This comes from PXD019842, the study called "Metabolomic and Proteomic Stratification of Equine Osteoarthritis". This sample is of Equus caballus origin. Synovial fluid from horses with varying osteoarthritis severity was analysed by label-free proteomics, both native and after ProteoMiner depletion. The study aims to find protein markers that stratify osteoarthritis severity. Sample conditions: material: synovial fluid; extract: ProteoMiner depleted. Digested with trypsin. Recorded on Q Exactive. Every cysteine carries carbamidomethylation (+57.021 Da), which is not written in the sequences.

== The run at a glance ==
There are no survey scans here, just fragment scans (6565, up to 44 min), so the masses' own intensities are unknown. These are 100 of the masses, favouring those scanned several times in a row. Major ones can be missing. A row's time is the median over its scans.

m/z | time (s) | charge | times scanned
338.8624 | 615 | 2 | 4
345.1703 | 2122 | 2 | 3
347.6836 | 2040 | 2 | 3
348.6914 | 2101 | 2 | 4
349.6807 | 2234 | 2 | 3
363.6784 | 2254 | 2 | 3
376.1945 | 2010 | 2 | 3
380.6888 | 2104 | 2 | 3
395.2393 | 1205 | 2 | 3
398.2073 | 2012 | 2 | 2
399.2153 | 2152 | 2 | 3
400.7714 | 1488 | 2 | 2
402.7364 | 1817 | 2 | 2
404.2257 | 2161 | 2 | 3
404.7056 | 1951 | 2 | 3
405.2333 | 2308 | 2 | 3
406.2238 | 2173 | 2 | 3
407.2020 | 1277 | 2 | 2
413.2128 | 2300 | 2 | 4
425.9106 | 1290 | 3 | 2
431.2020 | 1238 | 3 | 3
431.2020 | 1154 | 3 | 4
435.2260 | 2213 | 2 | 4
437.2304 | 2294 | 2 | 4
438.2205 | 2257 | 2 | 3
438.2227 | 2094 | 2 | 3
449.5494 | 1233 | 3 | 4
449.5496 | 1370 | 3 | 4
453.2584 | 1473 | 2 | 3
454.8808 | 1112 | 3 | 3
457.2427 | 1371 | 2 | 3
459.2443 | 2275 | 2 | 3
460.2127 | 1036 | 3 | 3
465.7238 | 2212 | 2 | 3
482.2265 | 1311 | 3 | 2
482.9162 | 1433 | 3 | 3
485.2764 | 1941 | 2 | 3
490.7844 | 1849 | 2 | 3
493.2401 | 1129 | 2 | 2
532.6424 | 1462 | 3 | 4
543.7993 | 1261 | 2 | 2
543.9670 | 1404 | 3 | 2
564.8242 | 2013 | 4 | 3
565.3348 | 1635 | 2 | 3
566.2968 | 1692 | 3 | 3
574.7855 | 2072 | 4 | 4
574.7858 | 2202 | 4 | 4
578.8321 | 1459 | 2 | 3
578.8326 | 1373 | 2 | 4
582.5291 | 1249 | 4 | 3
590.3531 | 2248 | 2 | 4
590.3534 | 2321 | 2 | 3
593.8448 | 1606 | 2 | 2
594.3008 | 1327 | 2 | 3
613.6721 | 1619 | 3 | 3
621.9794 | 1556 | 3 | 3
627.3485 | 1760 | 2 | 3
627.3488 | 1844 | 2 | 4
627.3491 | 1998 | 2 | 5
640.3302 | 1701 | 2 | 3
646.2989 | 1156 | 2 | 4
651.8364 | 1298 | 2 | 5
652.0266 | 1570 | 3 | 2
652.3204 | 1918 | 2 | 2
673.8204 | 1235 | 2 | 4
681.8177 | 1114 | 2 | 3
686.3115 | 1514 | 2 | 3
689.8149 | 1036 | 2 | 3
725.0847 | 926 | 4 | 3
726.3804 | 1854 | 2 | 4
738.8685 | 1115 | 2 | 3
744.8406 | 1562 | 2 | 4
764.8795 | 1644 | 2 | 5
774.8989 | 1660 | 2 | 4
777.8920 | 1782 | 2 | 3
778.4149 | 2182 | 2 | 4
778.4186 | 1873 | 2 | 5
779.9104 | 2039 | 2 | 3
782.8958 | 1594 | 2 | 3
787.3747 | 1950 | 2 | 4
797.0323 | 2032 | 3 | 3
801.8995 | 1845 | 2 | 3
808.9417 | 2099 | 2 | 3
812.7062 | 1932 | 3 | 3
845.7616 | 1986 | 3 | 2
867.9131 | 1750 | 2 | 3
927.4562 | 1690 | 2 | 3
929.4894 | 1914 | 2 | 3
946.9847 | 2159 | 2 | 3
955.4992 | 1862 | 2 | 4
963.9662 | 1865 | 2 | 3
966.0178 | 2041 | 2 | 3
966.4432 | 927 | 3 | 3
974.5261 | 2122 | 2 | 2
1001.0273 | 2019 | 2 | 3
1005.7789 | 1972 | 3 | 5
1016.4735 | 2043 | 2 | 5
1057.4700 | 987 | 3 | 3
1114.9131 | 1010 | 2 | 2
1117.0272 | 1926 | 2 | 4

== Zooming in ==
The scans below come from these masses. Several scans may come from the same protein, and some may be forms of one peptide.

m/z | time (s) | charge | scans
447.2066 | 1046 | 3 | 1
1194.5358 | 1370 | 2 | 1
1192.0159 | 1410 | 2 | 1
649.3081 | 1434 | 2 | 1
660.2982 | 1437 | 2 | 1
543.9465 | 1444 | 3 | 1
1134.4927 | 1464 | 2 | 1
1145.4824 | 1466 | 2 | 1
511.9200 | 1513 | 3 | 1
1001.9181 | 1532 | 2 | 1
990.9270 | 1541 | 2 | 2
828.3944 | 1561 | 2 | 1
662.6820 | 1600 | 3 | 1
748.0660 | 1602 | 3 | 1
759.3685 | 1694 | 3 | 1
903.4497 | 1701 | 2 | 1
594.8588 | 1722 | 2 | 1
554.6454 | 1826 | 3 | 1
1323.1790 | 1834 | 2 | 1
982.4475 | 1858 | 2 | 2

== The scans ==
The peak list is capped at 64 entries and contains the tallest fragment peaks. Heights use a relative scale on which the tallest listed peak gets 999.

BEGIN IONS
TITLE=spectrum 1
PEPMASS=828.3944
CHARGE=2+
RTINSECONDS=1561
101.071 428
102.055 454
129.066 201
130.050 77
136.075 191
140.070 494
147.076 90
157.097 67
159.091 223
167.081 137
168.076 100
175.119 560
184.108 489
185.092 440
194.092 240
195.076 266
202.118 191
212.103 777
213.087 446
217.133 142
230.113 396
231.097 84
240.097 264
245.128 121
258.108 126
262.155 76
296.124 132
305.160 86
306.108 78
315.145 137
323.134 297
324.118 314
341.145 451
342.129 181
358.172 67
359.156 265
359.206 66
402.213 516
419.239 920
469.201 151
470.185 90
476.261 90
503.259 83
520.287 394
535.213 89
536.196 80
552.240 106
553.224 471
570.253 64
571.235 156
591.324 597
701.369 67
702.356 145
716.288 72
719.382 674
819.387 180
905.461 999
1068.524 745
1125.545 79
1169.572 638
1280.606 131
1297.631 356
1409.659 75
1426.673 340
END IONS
Ions assigned:
175.119	y1 +R
419.239	y3 +PF
520.287	y4 +T
591.324	y5 +A
719.382	y6 +Q
905.461	y7 +W
1068.524	y8 +Y
1169.572	y9 +T
1297.631	y10 +Q
1426.673	y11 +E
230.113	b2 +QT
359.156	b3 +E
305.160	y2-NH3
402.213	y3-NH3
503.259	y4-NH3
701.369	y6-H2O
702.356	y6-NH3
1280.606	y10-NH3
212.103	b2-H2O
213.087	b2-NH3
341.145	b3-H2O
342.129	b3-NH3
469.201	b4-H2O
470.185	b4-NH3
570.253	b5-H2O
571.235	b5-NH3
101.071	a1
202.118	a2
819.387	p-H2O++
217.133	internal-PF-CO
231.097	internal-TE
240.097	internal-EQ-H2O
245.128	internal-PF
258.108	internal-EQ
315.145	internal-WQ
102.055	E immonium
136.075	Y immonium
159.091	W immonium
Best hit: QTEQTYWQATPFR, probability 99%
From: Thrombospondin-4 (THBS4, F7E0P3)

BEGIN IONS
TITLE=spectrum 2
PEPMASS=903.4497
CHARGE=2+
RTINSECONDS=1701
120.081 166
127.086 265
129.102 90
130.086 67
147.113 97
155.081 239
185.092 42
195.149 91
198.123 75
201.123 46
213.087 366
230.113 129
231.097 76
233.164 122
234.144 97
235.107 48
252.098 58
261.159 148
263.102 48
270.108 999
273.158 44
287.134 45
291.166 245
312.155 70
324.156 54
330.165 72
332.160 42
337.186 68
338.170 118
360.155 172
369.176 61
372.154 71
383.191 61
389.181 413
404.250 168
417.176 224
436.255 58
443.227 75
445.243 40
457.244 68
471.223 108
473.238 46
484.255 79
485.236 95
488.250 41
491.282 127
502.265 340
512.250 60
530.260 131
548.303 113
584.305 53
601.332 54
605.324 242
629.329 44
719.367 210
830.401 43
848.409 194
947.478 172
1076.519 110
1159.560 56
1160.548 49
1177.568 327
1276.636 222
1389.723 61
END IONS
Ions assigned:
147.113	y1 +K
234.144	y2 +S
291.166	y3 +G
404.250	y4 +L
491.282	y5 +S
548.303	y6 +G
605.324	y7 +G
719.367	y8 +N
848.409	y9 +E
947.478	y10 +V
1076.519	y11 +E
1177.568	y12 +T
1276.636	y13 +V
1389.723	y14 +L
155.081	b2 +GP
270.108	b3 +D
417.176	b4 +F
530.260	b5 +L
629.329	b6 +V
129.102	y1-H2O
130.086	y1-NH3
273.158	y3-H2O
830.401	y9-H2O
1159.560	y12-H2O
1160.548	y12-NH3
252.098	b3-H2O
512.250	b5-H2O
127.086	a2
389.181	a4
502.265	a5
601.332	a6
185.092	internal-PD-CO
201.123	internal-VT
213.087	internal-PD
231.097	internal-TE
233.164	internal-FL-CO
235.107	internal-DF-CO
261.159	internal-FL
263.102	internal-DF
312.155	internal-VTE-H2O
330.165	internal-VTE
360.155	internal-PDF
473.238	internal-PDFL
120.081	F immonium
Best hit: GPDFLVTEVENGGSLGSK, probability 99%
From: Pyruvate kinase (PKM, A0A3Q2I196)

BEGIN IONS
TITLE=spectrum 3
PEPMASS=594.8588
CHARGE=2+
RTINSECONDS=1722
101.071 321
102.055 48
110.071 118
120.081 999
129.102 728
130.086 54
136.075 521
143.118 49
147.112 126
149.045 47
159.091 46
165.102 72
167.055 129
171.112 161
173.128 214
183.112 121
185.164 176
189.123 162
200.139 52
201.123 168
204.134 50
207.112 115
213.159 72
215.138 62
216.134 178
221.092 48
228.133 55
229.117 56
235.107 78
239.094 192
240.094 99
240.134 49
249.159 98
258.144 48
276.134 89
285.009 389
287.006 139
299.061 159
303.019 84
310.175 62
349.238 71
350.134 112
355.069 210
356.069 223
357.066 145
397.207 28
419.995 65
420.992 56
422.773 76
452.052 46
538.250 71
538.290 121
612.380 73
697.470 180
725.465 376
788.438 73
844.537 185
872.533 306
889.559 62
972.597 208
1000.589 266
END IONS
Ions assigned:
189.123	y2 +VA
213.159	b2 +LV
612.380	b6
725.465	b7 +L
872.533	b8 +F
1000.589	b9 +Q
171.112	y2-H2O
185.164	a2
697.470	a7
844.537	a8
972.597	a9
240.134	internal-GSL-H2O
258.144	internal-GSL
101.071	Q immonium
120.081	F immonium
Best hit: LVVRGSLFQVA, probability 99%
From: Thrombospondin-4 (THBS4, F7E0P3)

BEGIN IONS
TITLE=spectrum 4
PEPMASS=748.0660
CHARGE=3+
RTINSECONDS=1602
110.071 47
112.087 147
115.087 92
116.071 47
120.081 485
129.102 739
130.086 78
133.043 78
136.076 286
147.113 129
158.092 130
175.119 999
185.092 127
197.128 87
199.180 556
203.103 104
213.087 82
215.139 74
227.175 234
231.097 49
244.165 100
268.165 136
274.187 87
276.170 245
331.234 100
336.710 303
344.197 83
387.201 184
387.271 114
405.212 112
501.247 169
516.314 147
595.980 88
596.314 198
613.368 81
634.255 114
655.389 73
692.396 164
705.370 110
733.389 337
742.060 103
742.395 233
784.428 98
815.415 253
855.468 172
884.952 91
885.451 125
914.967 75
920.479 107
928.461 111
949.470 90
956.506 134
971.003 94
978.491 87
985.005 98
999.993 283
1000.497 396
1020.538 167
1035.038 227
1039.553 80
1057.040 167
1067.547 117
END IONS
Ions assigned:
175.119	y1 +R
274.187	y2 +V
387.271	y3 +I
516.314	y4 +E
336.710	y5++ +R
705.370	y12++
815.415	y14++ +GY
227.175	b2 +IL
613.368	b5 +TER
920.479	b8 +GYS
1067.547	b9 +F
928.461	b16++
985.005	b17++ +I
158.092	y1-NH3
655.389	y5-NH3
784.428	y6-NH3
855.468	y7-NH3
956.506	y8-NH3
884.952	y15-NH3++
949.470	y16-NH3++
999.993	y17-NH3++
199.180	a2
1039.553	a9
742.060	p-H2O+++
742.395	p-NH3+++
185.092	internal-TT-H2O
197.128	internal-LT-H2O
203.103	internal-TT
213.087	internal-TE-H2O
215.139	internal-LT
231.097	internal-TE
387.201	internal-TER
112.087	R-NH3 immonium
120.081	F immonium
136.076	Y immonium
885.451	y15-NH3++ M+1
1000.497	y17-NH3++ M+1
Best hit: ILTERGYSFTTTAEREIVR, probability 99%
From: Actin, cytoplasmic 1 (ACTB, P60708)

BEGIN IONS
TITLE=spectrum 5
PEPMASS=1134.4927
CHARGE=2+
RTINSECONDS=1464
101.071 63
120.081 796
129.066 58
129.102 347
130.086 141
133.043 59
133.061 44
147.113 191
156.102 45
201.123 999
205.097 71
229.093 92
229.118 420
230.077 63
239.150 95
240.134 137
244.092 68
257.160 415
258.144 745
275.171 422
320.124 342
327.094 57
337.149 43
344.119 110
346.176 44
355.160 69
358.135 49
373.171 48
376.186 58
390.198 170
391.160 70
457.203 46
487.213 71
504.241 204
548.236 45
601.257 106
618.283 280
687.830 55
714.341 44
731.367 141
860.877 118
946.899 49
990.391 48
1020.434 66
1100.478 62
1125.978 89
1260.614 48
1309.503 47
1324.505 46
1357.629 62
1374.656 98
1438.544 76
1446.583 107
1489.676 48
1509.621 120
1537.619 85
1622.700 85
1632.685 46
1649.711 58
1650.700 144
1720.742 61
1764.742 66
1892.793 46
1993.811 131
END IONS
Ions assigned:
147.113	y1 +K
275.171	y2 +Q
390.198	y3 +D
504.241	y4 +N
618.283	y5 +N
731.367	y6 +L
1260.614	y10
1374.656	y11 +N
687.830	y11++
1489.676	y12 +D
1649.711	y13 +C
1720.742	y14 +A
860.877	y14++
1892.793	y16 +GD
946.899	y16++
1020.434	y17++ +F
229.118	b2 +DI
376.186	b3 +F
548.236	b5 +GD
1324.505	b11
1438.544	b12 +N
1537.619	b13 +V
1650.700	b14 +L
1764.742	b15 +N
1993.811	b17 +ND
129.102	y1-H2O
130.086	y1-NH3
257.160	y2-H2O
258.144	y2-NH3
373.171	y3-NH3
487.213	y4-NH3
714.341	y6-NH3
1357.629	y11-NH3
601.257	b6-H2O
1632.685	b14-H2O
201.123	a2
1509.621	a13
1622.700	a14
1125.978	p-NH3++
205.097	internal-FG
229.093	internal-NN
230.077	internal-DN
244.092	internal-DQ
320.124	internal-FGD
344.119	internal-NND
358.135	internal-NDQ
391.160	internal-FGDA
457.203	internal-LNND
101.071	Q immonium
120.081	F immonium
133.043	C(cam) immonium
Best hit: DIFGDACDNCRNVLNNDQK, probability 99%
From: Thrombospondin-4 (THBS4, F7E0P3)

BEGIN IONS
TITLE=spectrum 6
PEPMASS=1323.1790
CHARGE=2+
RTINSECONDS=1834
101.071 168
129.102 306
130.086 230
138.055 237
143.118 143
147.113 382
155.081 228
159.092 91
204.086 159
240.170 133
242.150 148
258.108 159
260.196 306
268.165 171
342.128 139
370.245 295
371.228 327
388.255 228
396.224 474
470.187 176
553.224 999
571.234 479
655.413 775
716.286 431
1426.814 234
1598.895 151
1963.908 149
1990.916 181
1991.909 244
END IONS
Ions assigned:
147.113	y1 +K
260.196	y2 +L
388.255	y3 +Q
655.413	y6 +PGI
342.128	b3 +(-17.03)-QTE
470.187	b4 +Q
571.234	b5 +T
1990.916	b17
129.102	y1-H2O
130.086	y1-NH3
370.245	y3-H2O
371.228	y3-NH3
553.224	b5-H2O
716.286	b6-H2O
155.081	internal-PG
242.150	internal-IQ
258.108	internal-EQ
268.165	internal-PGI
396.224	internal-PGIQ
101.071	Q immonium
159.092	W immonium
1991.909	b17 M+1
Best hit: (-17.03)-QTEQTYWQATPFRAVAEPGIQLK, probability 90%
From: Thrombospondin-4 (THBS4, F7E0P3)

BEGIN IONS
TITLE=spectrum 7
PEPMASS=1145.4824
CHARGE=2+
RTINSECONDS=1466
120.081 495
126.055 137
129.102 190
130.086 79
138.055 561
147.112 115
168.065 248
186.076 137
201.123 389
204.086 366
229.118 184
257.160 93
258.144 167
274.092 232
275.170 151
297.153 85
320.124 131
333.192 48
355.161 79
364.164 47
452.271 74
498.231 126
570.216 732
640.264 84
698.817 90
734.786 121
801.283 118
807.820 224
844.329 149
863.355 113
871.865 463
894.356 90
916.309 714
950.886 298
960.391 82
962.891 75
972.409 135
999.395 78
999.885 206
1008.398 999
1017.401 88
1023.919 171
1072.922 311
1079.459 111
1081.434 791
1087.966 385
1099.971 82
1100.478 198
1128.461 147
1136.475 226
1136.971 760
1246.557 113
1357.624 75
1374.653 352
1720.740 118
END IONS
Ions assigned:
147.112	y1 +K
275.170	y2 +Q
1374.653	y11
1720.740	y14 +ACD
1087.966	y18++
229.118	b2 +DI
570.216	b5 +FGD(+21.98)
801.283	b7 +AC
916.309	b8 +D
950.886	b16++
1008.398	b17++ +D
129.102	y1-H2O
130.086	y1-NH3
257.160	y2-H2O
258.144	y2-NH3
1357.624	y11-NH3
1079.459	y18-NH3++
999.395	b17-H2O++
999.885	b17-NH3++
201.123	a2
1136.475	p-H2O++
1136.971	p-NH3++
120.081	F immonium
Best hit: DIFGDACDNCRNVLNNDQK + a sodium ion in place of a proton (+21.982 Da) (site open), probability 40%
From: Thrombospondin-4 (THBS4, F7E0P3), if the peptide is right

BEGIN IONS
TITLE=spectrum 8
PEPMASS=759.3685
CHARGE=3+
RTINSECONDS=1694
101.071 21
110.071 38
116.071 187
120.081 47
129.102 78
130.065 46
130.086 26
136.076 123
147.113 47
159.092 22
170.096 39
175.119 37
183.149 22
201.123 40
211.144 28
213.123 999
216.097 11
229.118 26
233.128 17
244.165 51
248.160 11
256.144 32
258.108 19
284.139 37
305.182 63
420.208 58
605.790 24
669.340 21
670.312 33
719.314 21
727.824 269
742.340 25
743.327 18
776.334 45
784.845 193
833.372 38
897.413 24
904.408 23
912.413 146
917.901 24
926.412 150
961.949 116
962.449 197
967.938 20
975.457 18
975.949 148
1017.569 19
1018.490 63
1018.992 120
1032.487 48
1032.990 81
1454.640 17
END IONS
Ions assigned:
116.071	y1 +P
213.123	y2 +P
605.790	b11++
670.312	b12++ +E
1454.640	b13 +D
727.824	b13++
784.845	b14++ +N
833.372	b15++ +P
926.412	b16++ +W
975.949	b17++ +V
1032.487	b18++ +L
742.340	b6-H2O
743.327	b6-NH3
719.314	b13-NH3++
776.334	b14-NH3++
917.901	b16-NH3++
183.149	internal-LP-CO
211.144	internal-LP
256.144	internal-PW-CO
258.108	internal-QE
284.139	internal-PW
101.071	Q immonium
159.092	W immonium
1032.990	b18++ M+1
Best hit: RRSAECPGPAQEDNPWVLPP, probability 90%
From: Fetuin B (FETUB, F6RRV1)

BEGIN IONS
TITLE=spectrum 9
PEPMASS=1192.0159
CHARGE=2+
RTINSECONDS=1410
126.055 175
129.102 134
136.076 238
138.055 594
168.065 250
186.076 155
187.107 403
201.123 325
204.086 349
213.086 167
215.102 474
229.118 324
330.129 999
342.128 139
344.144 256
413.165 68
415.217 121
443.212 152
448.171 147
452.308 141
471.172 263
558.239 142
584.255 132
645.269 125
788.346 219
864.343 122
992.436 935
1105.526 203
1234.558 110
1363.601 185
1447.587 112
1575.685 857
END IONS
Ions assigned:
992.436	y8
1105.526	y9 +L
1234.558	y10 +E
1363.601	y11 +E
1575.685	y13 +PD
788.346	y13++
215.102	b2 +DV
330.129	b3 +D
443.212	b4 +I
558.239	b5 +D
645.269	b6 +S
129.102	y1-H2O
187.107	a2
415.217	a4
201.123	internal-DI-CO
213.086	internal-PD
229.118	internal-DI
342.128	internal-PDE
344.144	internal-DID
471.172	internal-PDEE
584.255	internal-PDEEL
136.076	Y immonium
Best hit: DVDIDSYPDEELPCSARNCK, probability 99%
From: Thrombospondin-4 (THBS4, F7E0P3)

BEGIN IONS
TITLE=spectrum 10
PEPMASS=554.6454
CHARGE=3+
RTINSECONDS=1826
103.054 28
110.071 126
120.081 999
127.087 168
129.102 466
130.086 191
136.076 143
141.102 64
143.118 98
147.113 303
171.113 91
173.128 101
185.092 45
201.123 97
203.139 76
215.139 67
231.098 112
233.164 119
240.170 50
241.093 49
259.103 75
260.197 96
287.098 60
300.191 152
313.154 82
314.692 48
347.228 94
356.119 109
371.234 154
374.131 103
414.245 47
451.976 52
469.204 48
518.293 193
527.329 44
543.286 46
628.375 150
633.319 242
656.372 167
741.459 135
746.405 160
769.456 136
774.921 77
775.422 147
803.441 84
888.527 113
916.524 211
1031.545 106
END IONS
Ions assigned:
147.113	y1 +K
260.197	y2 +I
347.228	y3 +S
518.293	y5 +GN
633.319	y6 +D
746.405	y7 +L
774.921	y14++
171.113	b2 +LG
527.329	b5 +SLR
656.372	b6 +E
769.456	b7 +L
916.524	b8 +F
129.102	y1-H2O
130.086	y1-NH3
143.118	a2
628.375	a6
741.459	a7
888.527	a8
173.128	internal-SL-CO
201.123	internal-SL
241.093	internal-GNS-H2O
259.103	internal-GNS
287.098	internal-DGN
374.131	internal-DGNS
414.245	internal-GSLR
120.081	F immonium
Best hit: LGSLRELFLDGNSIK, probability 99%
From: Carboxypeptidase N subunit 2 (CPN2, A0A9L0SFU2)

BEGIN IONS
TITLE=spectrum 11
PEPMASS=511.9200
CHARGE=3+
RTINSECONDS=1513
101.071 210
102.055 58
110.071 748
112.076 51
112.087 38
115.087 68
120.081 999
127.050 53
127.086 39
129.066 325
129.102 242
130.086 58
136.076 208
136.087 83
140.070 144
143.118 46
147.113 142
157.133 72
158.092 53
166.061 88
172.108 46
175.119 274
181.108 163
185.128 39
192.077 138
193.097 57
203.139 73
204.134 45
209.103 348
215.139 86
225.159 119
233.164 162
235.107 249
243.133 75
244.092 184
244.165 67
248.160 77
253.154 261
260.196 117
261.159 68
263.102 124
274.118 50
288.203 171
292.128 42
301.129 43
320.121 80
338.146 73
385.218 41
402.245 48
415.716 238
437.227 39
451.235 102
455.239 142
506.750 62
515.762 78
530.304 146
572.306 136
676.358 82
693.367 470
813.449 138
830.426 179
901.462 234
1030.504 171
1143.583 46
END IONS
Ions assigned: no ion series assigned
Best hit: unassigned

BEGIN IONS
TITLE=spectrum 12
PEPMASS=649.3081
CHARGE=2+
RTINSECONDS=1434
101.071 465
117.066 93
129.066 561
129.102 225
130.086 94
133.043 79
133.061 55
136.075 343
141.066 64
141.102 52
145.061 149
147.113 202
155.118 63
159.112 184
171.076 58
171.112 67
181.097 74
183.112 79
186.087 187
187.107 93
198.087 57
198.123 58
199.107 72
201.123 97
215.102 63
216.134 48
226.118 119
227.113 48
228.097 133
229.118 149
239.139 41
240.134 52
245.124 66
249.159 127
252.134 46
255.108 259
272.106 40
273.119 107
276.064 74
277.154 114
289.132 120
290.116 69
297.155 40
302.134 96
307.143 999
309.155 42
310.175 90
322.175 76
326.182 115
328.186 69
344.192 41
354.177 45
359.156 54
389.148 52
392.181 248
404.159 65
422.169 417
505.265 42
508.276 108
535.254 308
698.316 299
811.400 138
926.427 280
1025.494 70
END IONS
Ions assigned:
147.113	y1 +K
307.143	y2 +C
422.169	y3 +D
535.254	y4 +L
698.316	y5 +Y
811.400	y6 +L
926.427	y7 +D
1025.494	y8 +V
129.066	b2 +GA
186.087	b3 +G
273.119	b4 +S
129.102	y1-H2O
130.086	y1-NH3
289.132	y2-H2O
290.116	y2-NH3
404.159	y3-H2O
255.108	b4-H2O
354.177	b5-H2O
101.071	a2
245.124	a4
117.066	internal-GS-CO
145.061	internal-GS
159.112	internal-SV-CO
187.107	internal-SV
201.123	internal-DL-CO
215.102	internal-VD
229.118	internal-DL
249.159	internal-LY-CO
276.064	internal-DC
277.154	internal-LY
302.134	internal-SVD
328.186	internal-VDL
359.156	internal-GSVD
389.148	internal-LDC
392.181	internal-DLY
505.265	internal-DLYL
133.043	C(cam) immonium
136.075	Y immonium
Best hit: GAGSVDLYLDCK, probability 99%
From: Thrombospondin-4 (THBS4, F7E0P3)

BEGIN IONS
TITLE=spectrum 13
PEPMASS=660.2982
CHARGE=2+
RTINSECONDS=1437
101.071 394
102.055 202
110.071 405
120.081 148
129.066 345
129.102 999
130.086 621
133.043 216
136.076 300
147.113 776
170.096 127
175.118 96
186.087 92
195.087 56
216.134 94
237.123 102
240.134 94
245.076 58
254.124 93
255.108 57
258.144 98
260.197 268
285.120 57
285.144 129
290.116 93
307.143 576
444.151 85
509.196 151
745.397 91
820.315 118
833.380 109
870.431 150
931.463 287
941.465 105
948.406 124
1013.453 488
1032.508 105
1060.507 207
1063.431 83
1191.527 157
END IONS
Compared with scan 12, the neutral mass is about 21.98 Da heavier. The peaks in common include that scan's b2, b3, y1 and y2. Shifted by that mass: scan 12's y3 to 444.151, y6 to 833.380, y7 to 948.406.
Ions assigned:
147.113	y1 +K
307.143	y2 +C
444.151	y3 +D(+21.98)
833.380	y6 +LYL
948.406	y7 +D
1191.527	y10 +GSV
129.066	b2 +GA
186.087	b3 +G
1013.453	b10
129.102	y1-H2O
130.086	y1-NH3
290.116	y2-NH3
255.108	b4-H2O
101.071	a2
133.043	C(cam) immonium
136.076	Y immonium
Best hit: GAGSVDLYLDCK + a sodium ion in place of a proton (+21.982 Da) (site open), probability 90%
From: Thrombospondin-4 (THBS4, F7E0P3)

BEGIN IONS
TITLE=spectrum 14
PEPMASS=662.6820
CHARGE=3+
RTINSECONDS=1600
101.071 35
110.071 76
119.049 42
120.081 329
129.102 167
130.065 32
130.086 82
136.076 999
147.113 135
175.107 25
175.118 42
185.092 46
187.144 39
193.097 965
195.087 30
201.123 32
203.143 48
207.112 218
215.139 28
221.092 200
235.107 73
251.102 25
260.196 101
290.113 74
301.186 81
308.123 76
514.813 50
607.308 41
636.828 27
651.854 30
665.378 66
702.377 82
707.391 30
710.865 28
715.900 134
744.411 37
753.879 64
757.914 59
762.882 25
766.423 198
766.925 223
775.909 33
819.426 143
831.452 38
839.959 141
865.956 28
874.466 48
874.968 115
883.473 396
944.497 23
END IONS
Ions assigned:
147.113	y1 +K
260.196	y2 +I
514.813	y8++
665.378	y11++ +TAE
715.900	y12++ +T
766.423	y13++ +T
839.959	y14++ +F
883.473	y15++ +S
221.092	b2 +GY
308.123	b3 +S
129.102	y1-H2O
130.086	y1-NH3
707.391	y12-NH3++
757.914	y13-NH3++
831.452	y14-NH3++
874.466	y15-H2O++
874.968	y15-NH3++
290.113	b3-H2O
193.097	a2
207.112	internal-SF-CO
235.107	internal-SF
251.102	internal-YS
120.081	F immonium
136.076	Y immonium
766.925	y13++ M+1
Best hit: GYSFTTTAEREIVRDIK, probability 99%
From: Actin, cytoplasmic 1 (ACTB, P60708)

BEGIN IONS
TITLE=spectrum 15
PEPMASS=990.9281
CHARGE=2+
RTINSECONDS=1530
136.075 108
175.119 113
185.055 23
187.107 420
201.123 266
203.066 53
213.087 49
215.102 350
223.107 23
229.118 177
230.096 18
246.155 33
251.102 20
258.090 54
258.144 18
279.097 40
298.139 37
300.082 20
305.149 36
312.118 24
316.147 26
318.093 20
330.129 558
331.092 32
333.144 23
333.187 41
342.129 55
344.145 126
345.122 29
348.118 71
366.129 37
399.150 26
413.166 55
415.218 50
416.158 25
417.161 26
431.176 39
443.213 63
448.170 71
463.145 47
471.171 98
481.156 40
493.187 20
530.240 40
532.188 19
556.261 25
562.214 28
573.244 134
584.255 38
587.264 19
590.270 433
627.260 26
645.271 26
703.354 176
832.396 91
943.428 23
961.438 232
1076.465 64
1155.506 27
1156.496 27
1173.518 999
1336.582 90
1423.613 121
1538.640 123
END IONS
Relative to scan 9, the neutral mass is about 402.18 Da lighter. Shared peaks include that scan's b2, b3, b4 and b6. Shifted by that mass: scan 9's y8 to 590.270 (y5 here), y9 to 703.354 (y6 here), y10 to 832.396 (y7 here), y11 to 961.438 (y8 here), y13 to 1173.518 (y10 here).
Ions assigned:
175.119	y1 +R
246.155	y2 +A
333.187	y3 +S
590.270	y5 +PC
703.354	y6 +L
832.396	y7 +E
961.438	y8 +E
1076.465	y9 +D
1173.518	y10 +P
587.264	y10++
1336.582	y11 +Y
1423.613	y12 +S
1538.640	y13 +D
215.102	b2 +DV
330.129	b3 +D
443.213	b4 +I
645.271	b6 +DS
573.244	y5-NH3
943.428	y8-H2O
1155.506	y10-H2O
1156.496	y10-NH3
312.118	b3-H2O
627.260	b6-H2O
187.107	a2
415.218	a4
185.055	internal-DS-H2O
201.123	internal-DI-CO
203.066	internal-DS
213.087	internal-PD
223.107	internal-SY-CO
229.118	internal-DI
230.096	internal-PC-CO
251.102	internal-SY
258.090	internal-PC
298.139	internal-IDS-H2O
316.147	internal-IDS
342.129	internal-PDE
344.145	internal-DID
345.122	internal-PCS
348.118	internal-DSY-H2O
366.129	internal-DSY
416.158	internal-PCSA
431.176	internal-DIDS
471.171	internal-PDEE
584.255	internal-PDEEL
136.075	Y immonium
Best hit: DVDIDSYPDEELPCSAR, probability 99%
From: Thrombospondin-4 (THBS4, F7E0P3)

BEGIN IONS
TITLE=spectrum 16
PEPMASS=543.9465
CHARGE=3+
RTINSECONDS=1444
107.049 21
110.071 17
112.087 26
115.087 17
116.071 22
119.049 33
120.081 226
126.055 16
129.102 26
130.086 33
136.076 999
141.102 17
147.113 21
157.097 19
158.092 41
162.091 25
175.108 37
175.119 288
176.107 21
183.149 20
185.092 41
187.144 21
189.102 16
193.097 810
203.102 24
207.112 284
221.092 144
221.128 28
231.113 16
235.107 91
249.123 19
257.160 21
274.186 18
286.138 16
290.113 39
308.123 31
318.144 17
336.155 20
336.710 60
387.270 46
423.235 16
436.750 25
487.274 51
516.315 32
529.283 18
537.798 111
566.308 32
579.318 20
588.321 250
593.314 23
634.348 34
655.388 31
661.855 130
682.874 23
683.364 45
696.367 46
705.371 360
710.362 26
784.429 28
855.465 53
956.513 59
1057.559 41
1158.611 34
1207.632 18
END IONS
Compared with scan 14, the neutral mass is about 356.21 Da lighter. Recurring here: that scan's b2 and b3. Shifted by that mass, divided by the ion's charge: that scan's y8++ to 336.710 (y5++ here), y11++ to 487.274 (y8++ here), y12++ to 537.798 (y9++ here), y13++ to 588.321 (y10++ here), y14++ to 661.855 (y11++ here).
Ions assigned:
175.119	y1 +R
274.186	y2 +V
387.270	y3 +I
516.315	y4 +E
336.710	y5++ +R
436.750	y7++ +AE
487.274	y8++ +T
537.798	y9++ +T
588.321	y10++ +T
661.855	y11++ +F
705.371	y12++ +S
221.092	b2 +GY
308.123	b3 +S
158.092	y1-NH3
257.160	y2-NH3
655.388	y5-NH3
784.429	y6-NH3
855.465	y7-NH3
956.513	y8-NH3
1057.559	y9-NH3
529.283	y9-NH3++
1158.611	y10-NH3
579.318	y10-H2O++
696.367	y12-H2O++
290.113	b3-H2O
193.097	a2
175.108	internal-TT-CO
185.092	internal-TT-H2O
203.102	internal-TT
207.112	internal-SF-CO
221.128	internal-FT-CO
231.113	internal-FT-H2O
235.107	internal-SF
249.123	internal-FT
318.144	internal-SFT-H2O
336.155	internal-SFT
112.087	R-NH3 immonium
120.081	F immonium
136.076	Y immonium
Best hit: GYSFTTTAEREIVR, probability 99%
From: Actin, cytoplasmic 1 (ACTB, P60708)

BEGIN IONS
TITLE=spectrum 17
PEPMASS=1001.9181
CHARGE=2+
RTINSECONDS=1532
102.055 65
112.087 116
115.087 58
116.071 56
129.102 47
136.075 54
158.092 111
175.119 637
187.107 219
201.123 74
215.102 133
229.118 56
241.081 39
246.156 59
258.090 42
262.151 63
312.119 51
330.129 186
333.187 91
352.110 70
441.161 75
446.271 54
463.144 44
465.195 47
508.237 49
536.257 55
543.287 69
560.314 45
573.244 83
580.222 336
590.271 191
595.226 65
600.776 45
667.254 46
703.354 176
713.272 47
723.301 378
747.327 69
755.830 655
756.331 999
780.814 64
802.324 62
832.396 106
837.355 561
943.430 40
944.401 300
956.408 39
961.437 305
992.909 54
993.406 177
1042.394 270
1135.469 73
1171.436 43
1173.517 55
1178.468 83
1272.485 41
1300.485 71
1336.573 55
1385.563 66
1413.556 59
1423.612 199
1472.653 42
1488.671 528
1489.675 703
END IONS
Compared with scan 15, this peptide measures about 21.98 Da heavier. The peaks in common include scan 15's y3, y5, y6, y7, y8, y10, y11 and y12. Moved by the same mass: that scan's b3 to 352.110, b4 to 465.195, b6 to 667.254.
Ions assigned:
175.119	y1 +R
246.156	y2 +A
333.187	y3 +S
590.271	y5 +PC
703.354	y6 +L
832.396	y7 +E
961.437	y8 +E
1173.517	y10 +PD
1336.573	y11 +Y
1423.612	y12 +S
944.401	y16++
215.102	b2 +DV
352.110	b3 +D(+21.98)
465.195	b4 +I
580.222	b5 +D
667.254	b6 +S
1042.394	b9 +YPD
1171.436	b10 +E
1300.485	b11 +E
1413.556	b12 +L
158.092	y1-NH3
573.244	y5-NH3
943.430	y8-H2O
187.107	a2
1272.485	a11
1385.563	a12
992.909	p-H2O++
993.406	p-NH3++
201.123	internal-ID-CO
229.118	internal-ID
258.090	internal-PC
102.055	E immonium
112.087	R-NH3 immonium
136.075	Y immonium
Best hit: DVDIDSYPDEELPCSAR with a sodium ion in place of a proton (+21.982 Da) (unlocalised), probability 90%
From: Thrombospondin-4 (THBS4, F7E0P3)

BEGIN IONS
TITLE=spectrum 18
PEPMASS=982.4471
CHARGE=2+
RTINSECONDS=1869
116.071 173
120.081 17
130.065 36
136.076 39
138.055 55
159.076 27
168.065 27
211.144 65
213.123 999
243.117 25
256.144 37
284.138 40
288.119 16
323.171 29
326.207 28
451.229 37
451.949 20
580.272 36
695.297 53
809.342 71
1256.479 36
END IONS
Ions assigned:
116.071	y1 +P
213.123	y2 +P
326.207	y3 +L
159.076	b2 +SA
288.119	b3 +E
1256.479	b12
211.144	internal-LP
256.144	internal-PW-CO
284.138	internal-PW
323.171	internal-PGPA
451.229	internal-PGPAQ
580.272	internal-PGPAQE
Best hit: SAECPGPAQEDNPWVLPP, probability 90%
From: Fetuin B (FETUB, F6RRV1)

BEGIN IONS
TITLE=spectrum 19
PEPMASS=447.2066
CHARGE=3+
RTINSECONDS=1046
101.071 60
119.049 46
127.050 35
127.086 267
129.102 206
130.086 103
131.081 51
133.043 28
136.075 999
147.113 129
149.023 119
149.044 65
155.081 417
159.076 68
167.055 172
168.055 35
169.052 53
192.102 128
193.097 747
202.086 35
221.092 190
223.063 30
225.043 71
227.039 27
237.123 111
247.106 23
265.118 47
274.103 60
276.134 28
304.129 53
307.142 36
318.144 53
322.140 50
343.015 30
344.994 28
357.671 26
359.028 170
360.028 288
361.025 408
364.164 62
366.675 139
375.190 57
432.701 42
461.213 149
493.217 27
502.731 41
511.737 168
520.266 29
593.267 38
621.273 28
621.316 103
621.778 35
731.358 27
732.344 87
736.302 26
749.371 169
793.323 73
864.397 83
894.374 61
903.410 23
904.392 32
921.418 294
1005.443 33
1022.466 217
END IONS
Ions assigned:
147.113	y1 +K
307.142	y2 +C
364.164	y3 +G
520.266	y4 +R
621.316	y5 +T
749.371	y6 +Q
375.190	y6++
864.397	y7 +D
432.701	y7++
921.418	y8 +G
461.213	y8++
1022.466	y9 +T
511.737	y9++
593.267	y10++ +Y
621.778	y11++ +G
155.081	b2 +PG
318.144	b3 +Y
129.102	y1-H2O
130.086	y1-NH3
731.358	y6-H2O
732.344	y6-NH3
366.675	y6-NH3++
903.410	y8-H2O
904.392	y8-NH3
1005.443	y9-NH3
502.731	y9-H2O++
127.086	a2
131.081	internal-TG-CO
159.076	internal-TG
193.097	internal-GY-CO
221.092	internal-GY
237.123	internal-YT-CO
247.106	internal-YT-H2O
265.118	internal-YT
274.103	internal-TGD
304.129	internal-GYT-H2O
322.140	internal-GYT
101.071	Q immonium
133.043	C(cam) immonium
136.075	Y immonium
Best hit: PGYTGDQTRGCK, probability 99%
From: Thrombospondin-4 (THBS4, F7E0P3)

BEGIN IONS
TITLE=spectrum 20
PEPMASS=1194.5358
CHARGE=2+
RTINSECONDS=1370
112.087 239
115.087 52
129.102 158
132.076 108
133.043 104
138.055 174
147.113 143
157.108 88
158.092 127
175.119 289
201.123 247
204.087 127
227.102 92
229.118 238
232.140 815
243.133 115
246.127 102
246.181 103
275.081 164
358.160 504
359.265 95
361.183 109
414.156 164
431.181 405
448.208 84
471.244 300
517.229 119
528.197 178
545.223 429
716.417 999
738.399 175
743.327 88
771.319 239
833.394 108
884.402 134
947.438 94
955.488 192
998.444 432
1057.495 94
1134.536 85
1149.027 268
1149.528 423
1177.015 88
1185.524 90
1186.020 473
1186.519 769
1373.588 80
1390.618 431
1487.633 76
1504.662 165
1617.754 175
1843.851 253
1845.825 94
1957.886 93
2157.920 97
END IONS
Ions assigned:
175.119	y1 +R
232.140	y2 +G
361.183	y3 +E
833.394	y7
947.438	y8 +N
1390.618	y12
1504.662	y13 +N
1617.754	y14 +L
1843.851	y16 +PE
1957.886	y17 +N
1057.495	y18++ +R
275.081	b2 +NC
431.181	b3 +R
545.223	b4 +N
771.319	b6 +PE
884.402	b7 +L
998.444	b8 +N
157.108	y1-H2O
158.092	y1-NH3
1373.588	y12-NH3
1487.633	y13-NH3
414.156	b3-NH3
528.197	b4-NH3
517.229	a4
743.327	a6
1185.524	p-H2O++
1186.020	p-NH3++
227.102	internal-PE
243.133	internal-EL
112.087	R-NH3 immonium
133.043	C(cam) immonium
1186.519	p-NH3++ M+1
Best hit: NCRNPELNPCSVNAQCIEGR, probability 99%
From: Thrombospondin-4 (THBS4, F7E0P3)

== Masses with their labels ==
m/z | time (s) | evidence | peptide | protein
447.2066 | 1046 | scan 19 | PGYTGDQTRGCK | THBS4
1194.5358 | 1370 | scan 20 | NCRNPELNPCSVNAQCIEGR | THBS4
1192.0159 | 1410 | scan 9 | DVDIDSYPDEELPCSARNCK | THBS4
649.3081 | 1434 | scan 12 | GAGSVDLYLDCK | THBS4
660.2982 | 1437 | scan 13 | GAGSVDLYLDCK and a sodium ion in place of a proton (+21.982 Da), position not fixed by the fragments | THBS4
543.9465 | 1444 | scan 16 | GYSFTTTAEREIVR | ACTB
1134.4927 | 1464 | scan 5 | DIFGDACDNCRNVLNNDQK | THBS4
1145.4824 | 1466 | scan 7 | DIFGDACDNCRNVLNNDQK plus a sodium ion in place of a proton (+21.982 Da), site not determined (only a guess) | THBS4, if the peptide is right
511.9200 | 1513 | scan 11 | no label | -
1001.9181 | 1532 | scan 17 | DVDIDSYPDEELPCSAR and a sodium ion in place of a proton (+21.982 Da), position not fixed by the fragments | THBS4
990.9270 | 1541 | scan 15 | DVDIDSYPDEELPCSAR | THBS4
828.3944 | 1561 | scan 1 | QTEQTYWQATPFR | THBS4
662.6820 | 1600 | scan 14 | GYSFTTTAEREIVRDIK | ACTB
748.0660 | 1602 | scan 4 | ILTERGYSFTTTAEREIVR | ACTB
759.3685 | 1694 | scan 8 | RRSAECPGPAQEDNPWVLPP | FETUB
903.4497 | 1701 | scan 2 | GPDFLVTEVENGGSLGSK | PKM
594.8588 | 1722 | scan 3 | LVVRGSLFQVA | THBS4
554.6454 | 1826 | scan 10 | LGSLRELFLDGNSIK | CPN2
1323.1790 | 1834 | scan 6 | (-17.03)-QTEQTYWQATPFRAVAEPGIQLK | THBS4
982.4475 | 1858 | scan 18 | SAECPGPAQEDNPWVLPP | FETUB

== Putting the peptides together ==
- Scans 1, 3, 5, 6, 9, 12, 13, 15, 17, 19 and 20: 9 peptides of Thrombospondin-4 (THBS4, F7E0P3). These scans cover residues 137-148, 188-198, 408-419, 423-442, 464-483, 537-555 and 815-837 of its 961 residues. Scan 7 may belong here too.
- Scans 4, 14 and 16: 3 peptides of Actin, cytoplasmic 1 (ACTB, P60708). These scans cover residues 192-213 of its 375 residues.
- Scans 8 and 18: 2 peptides of Fetuin B (FETUB, F6RRV1). These scans cover residues 352-371 of its 371 residues.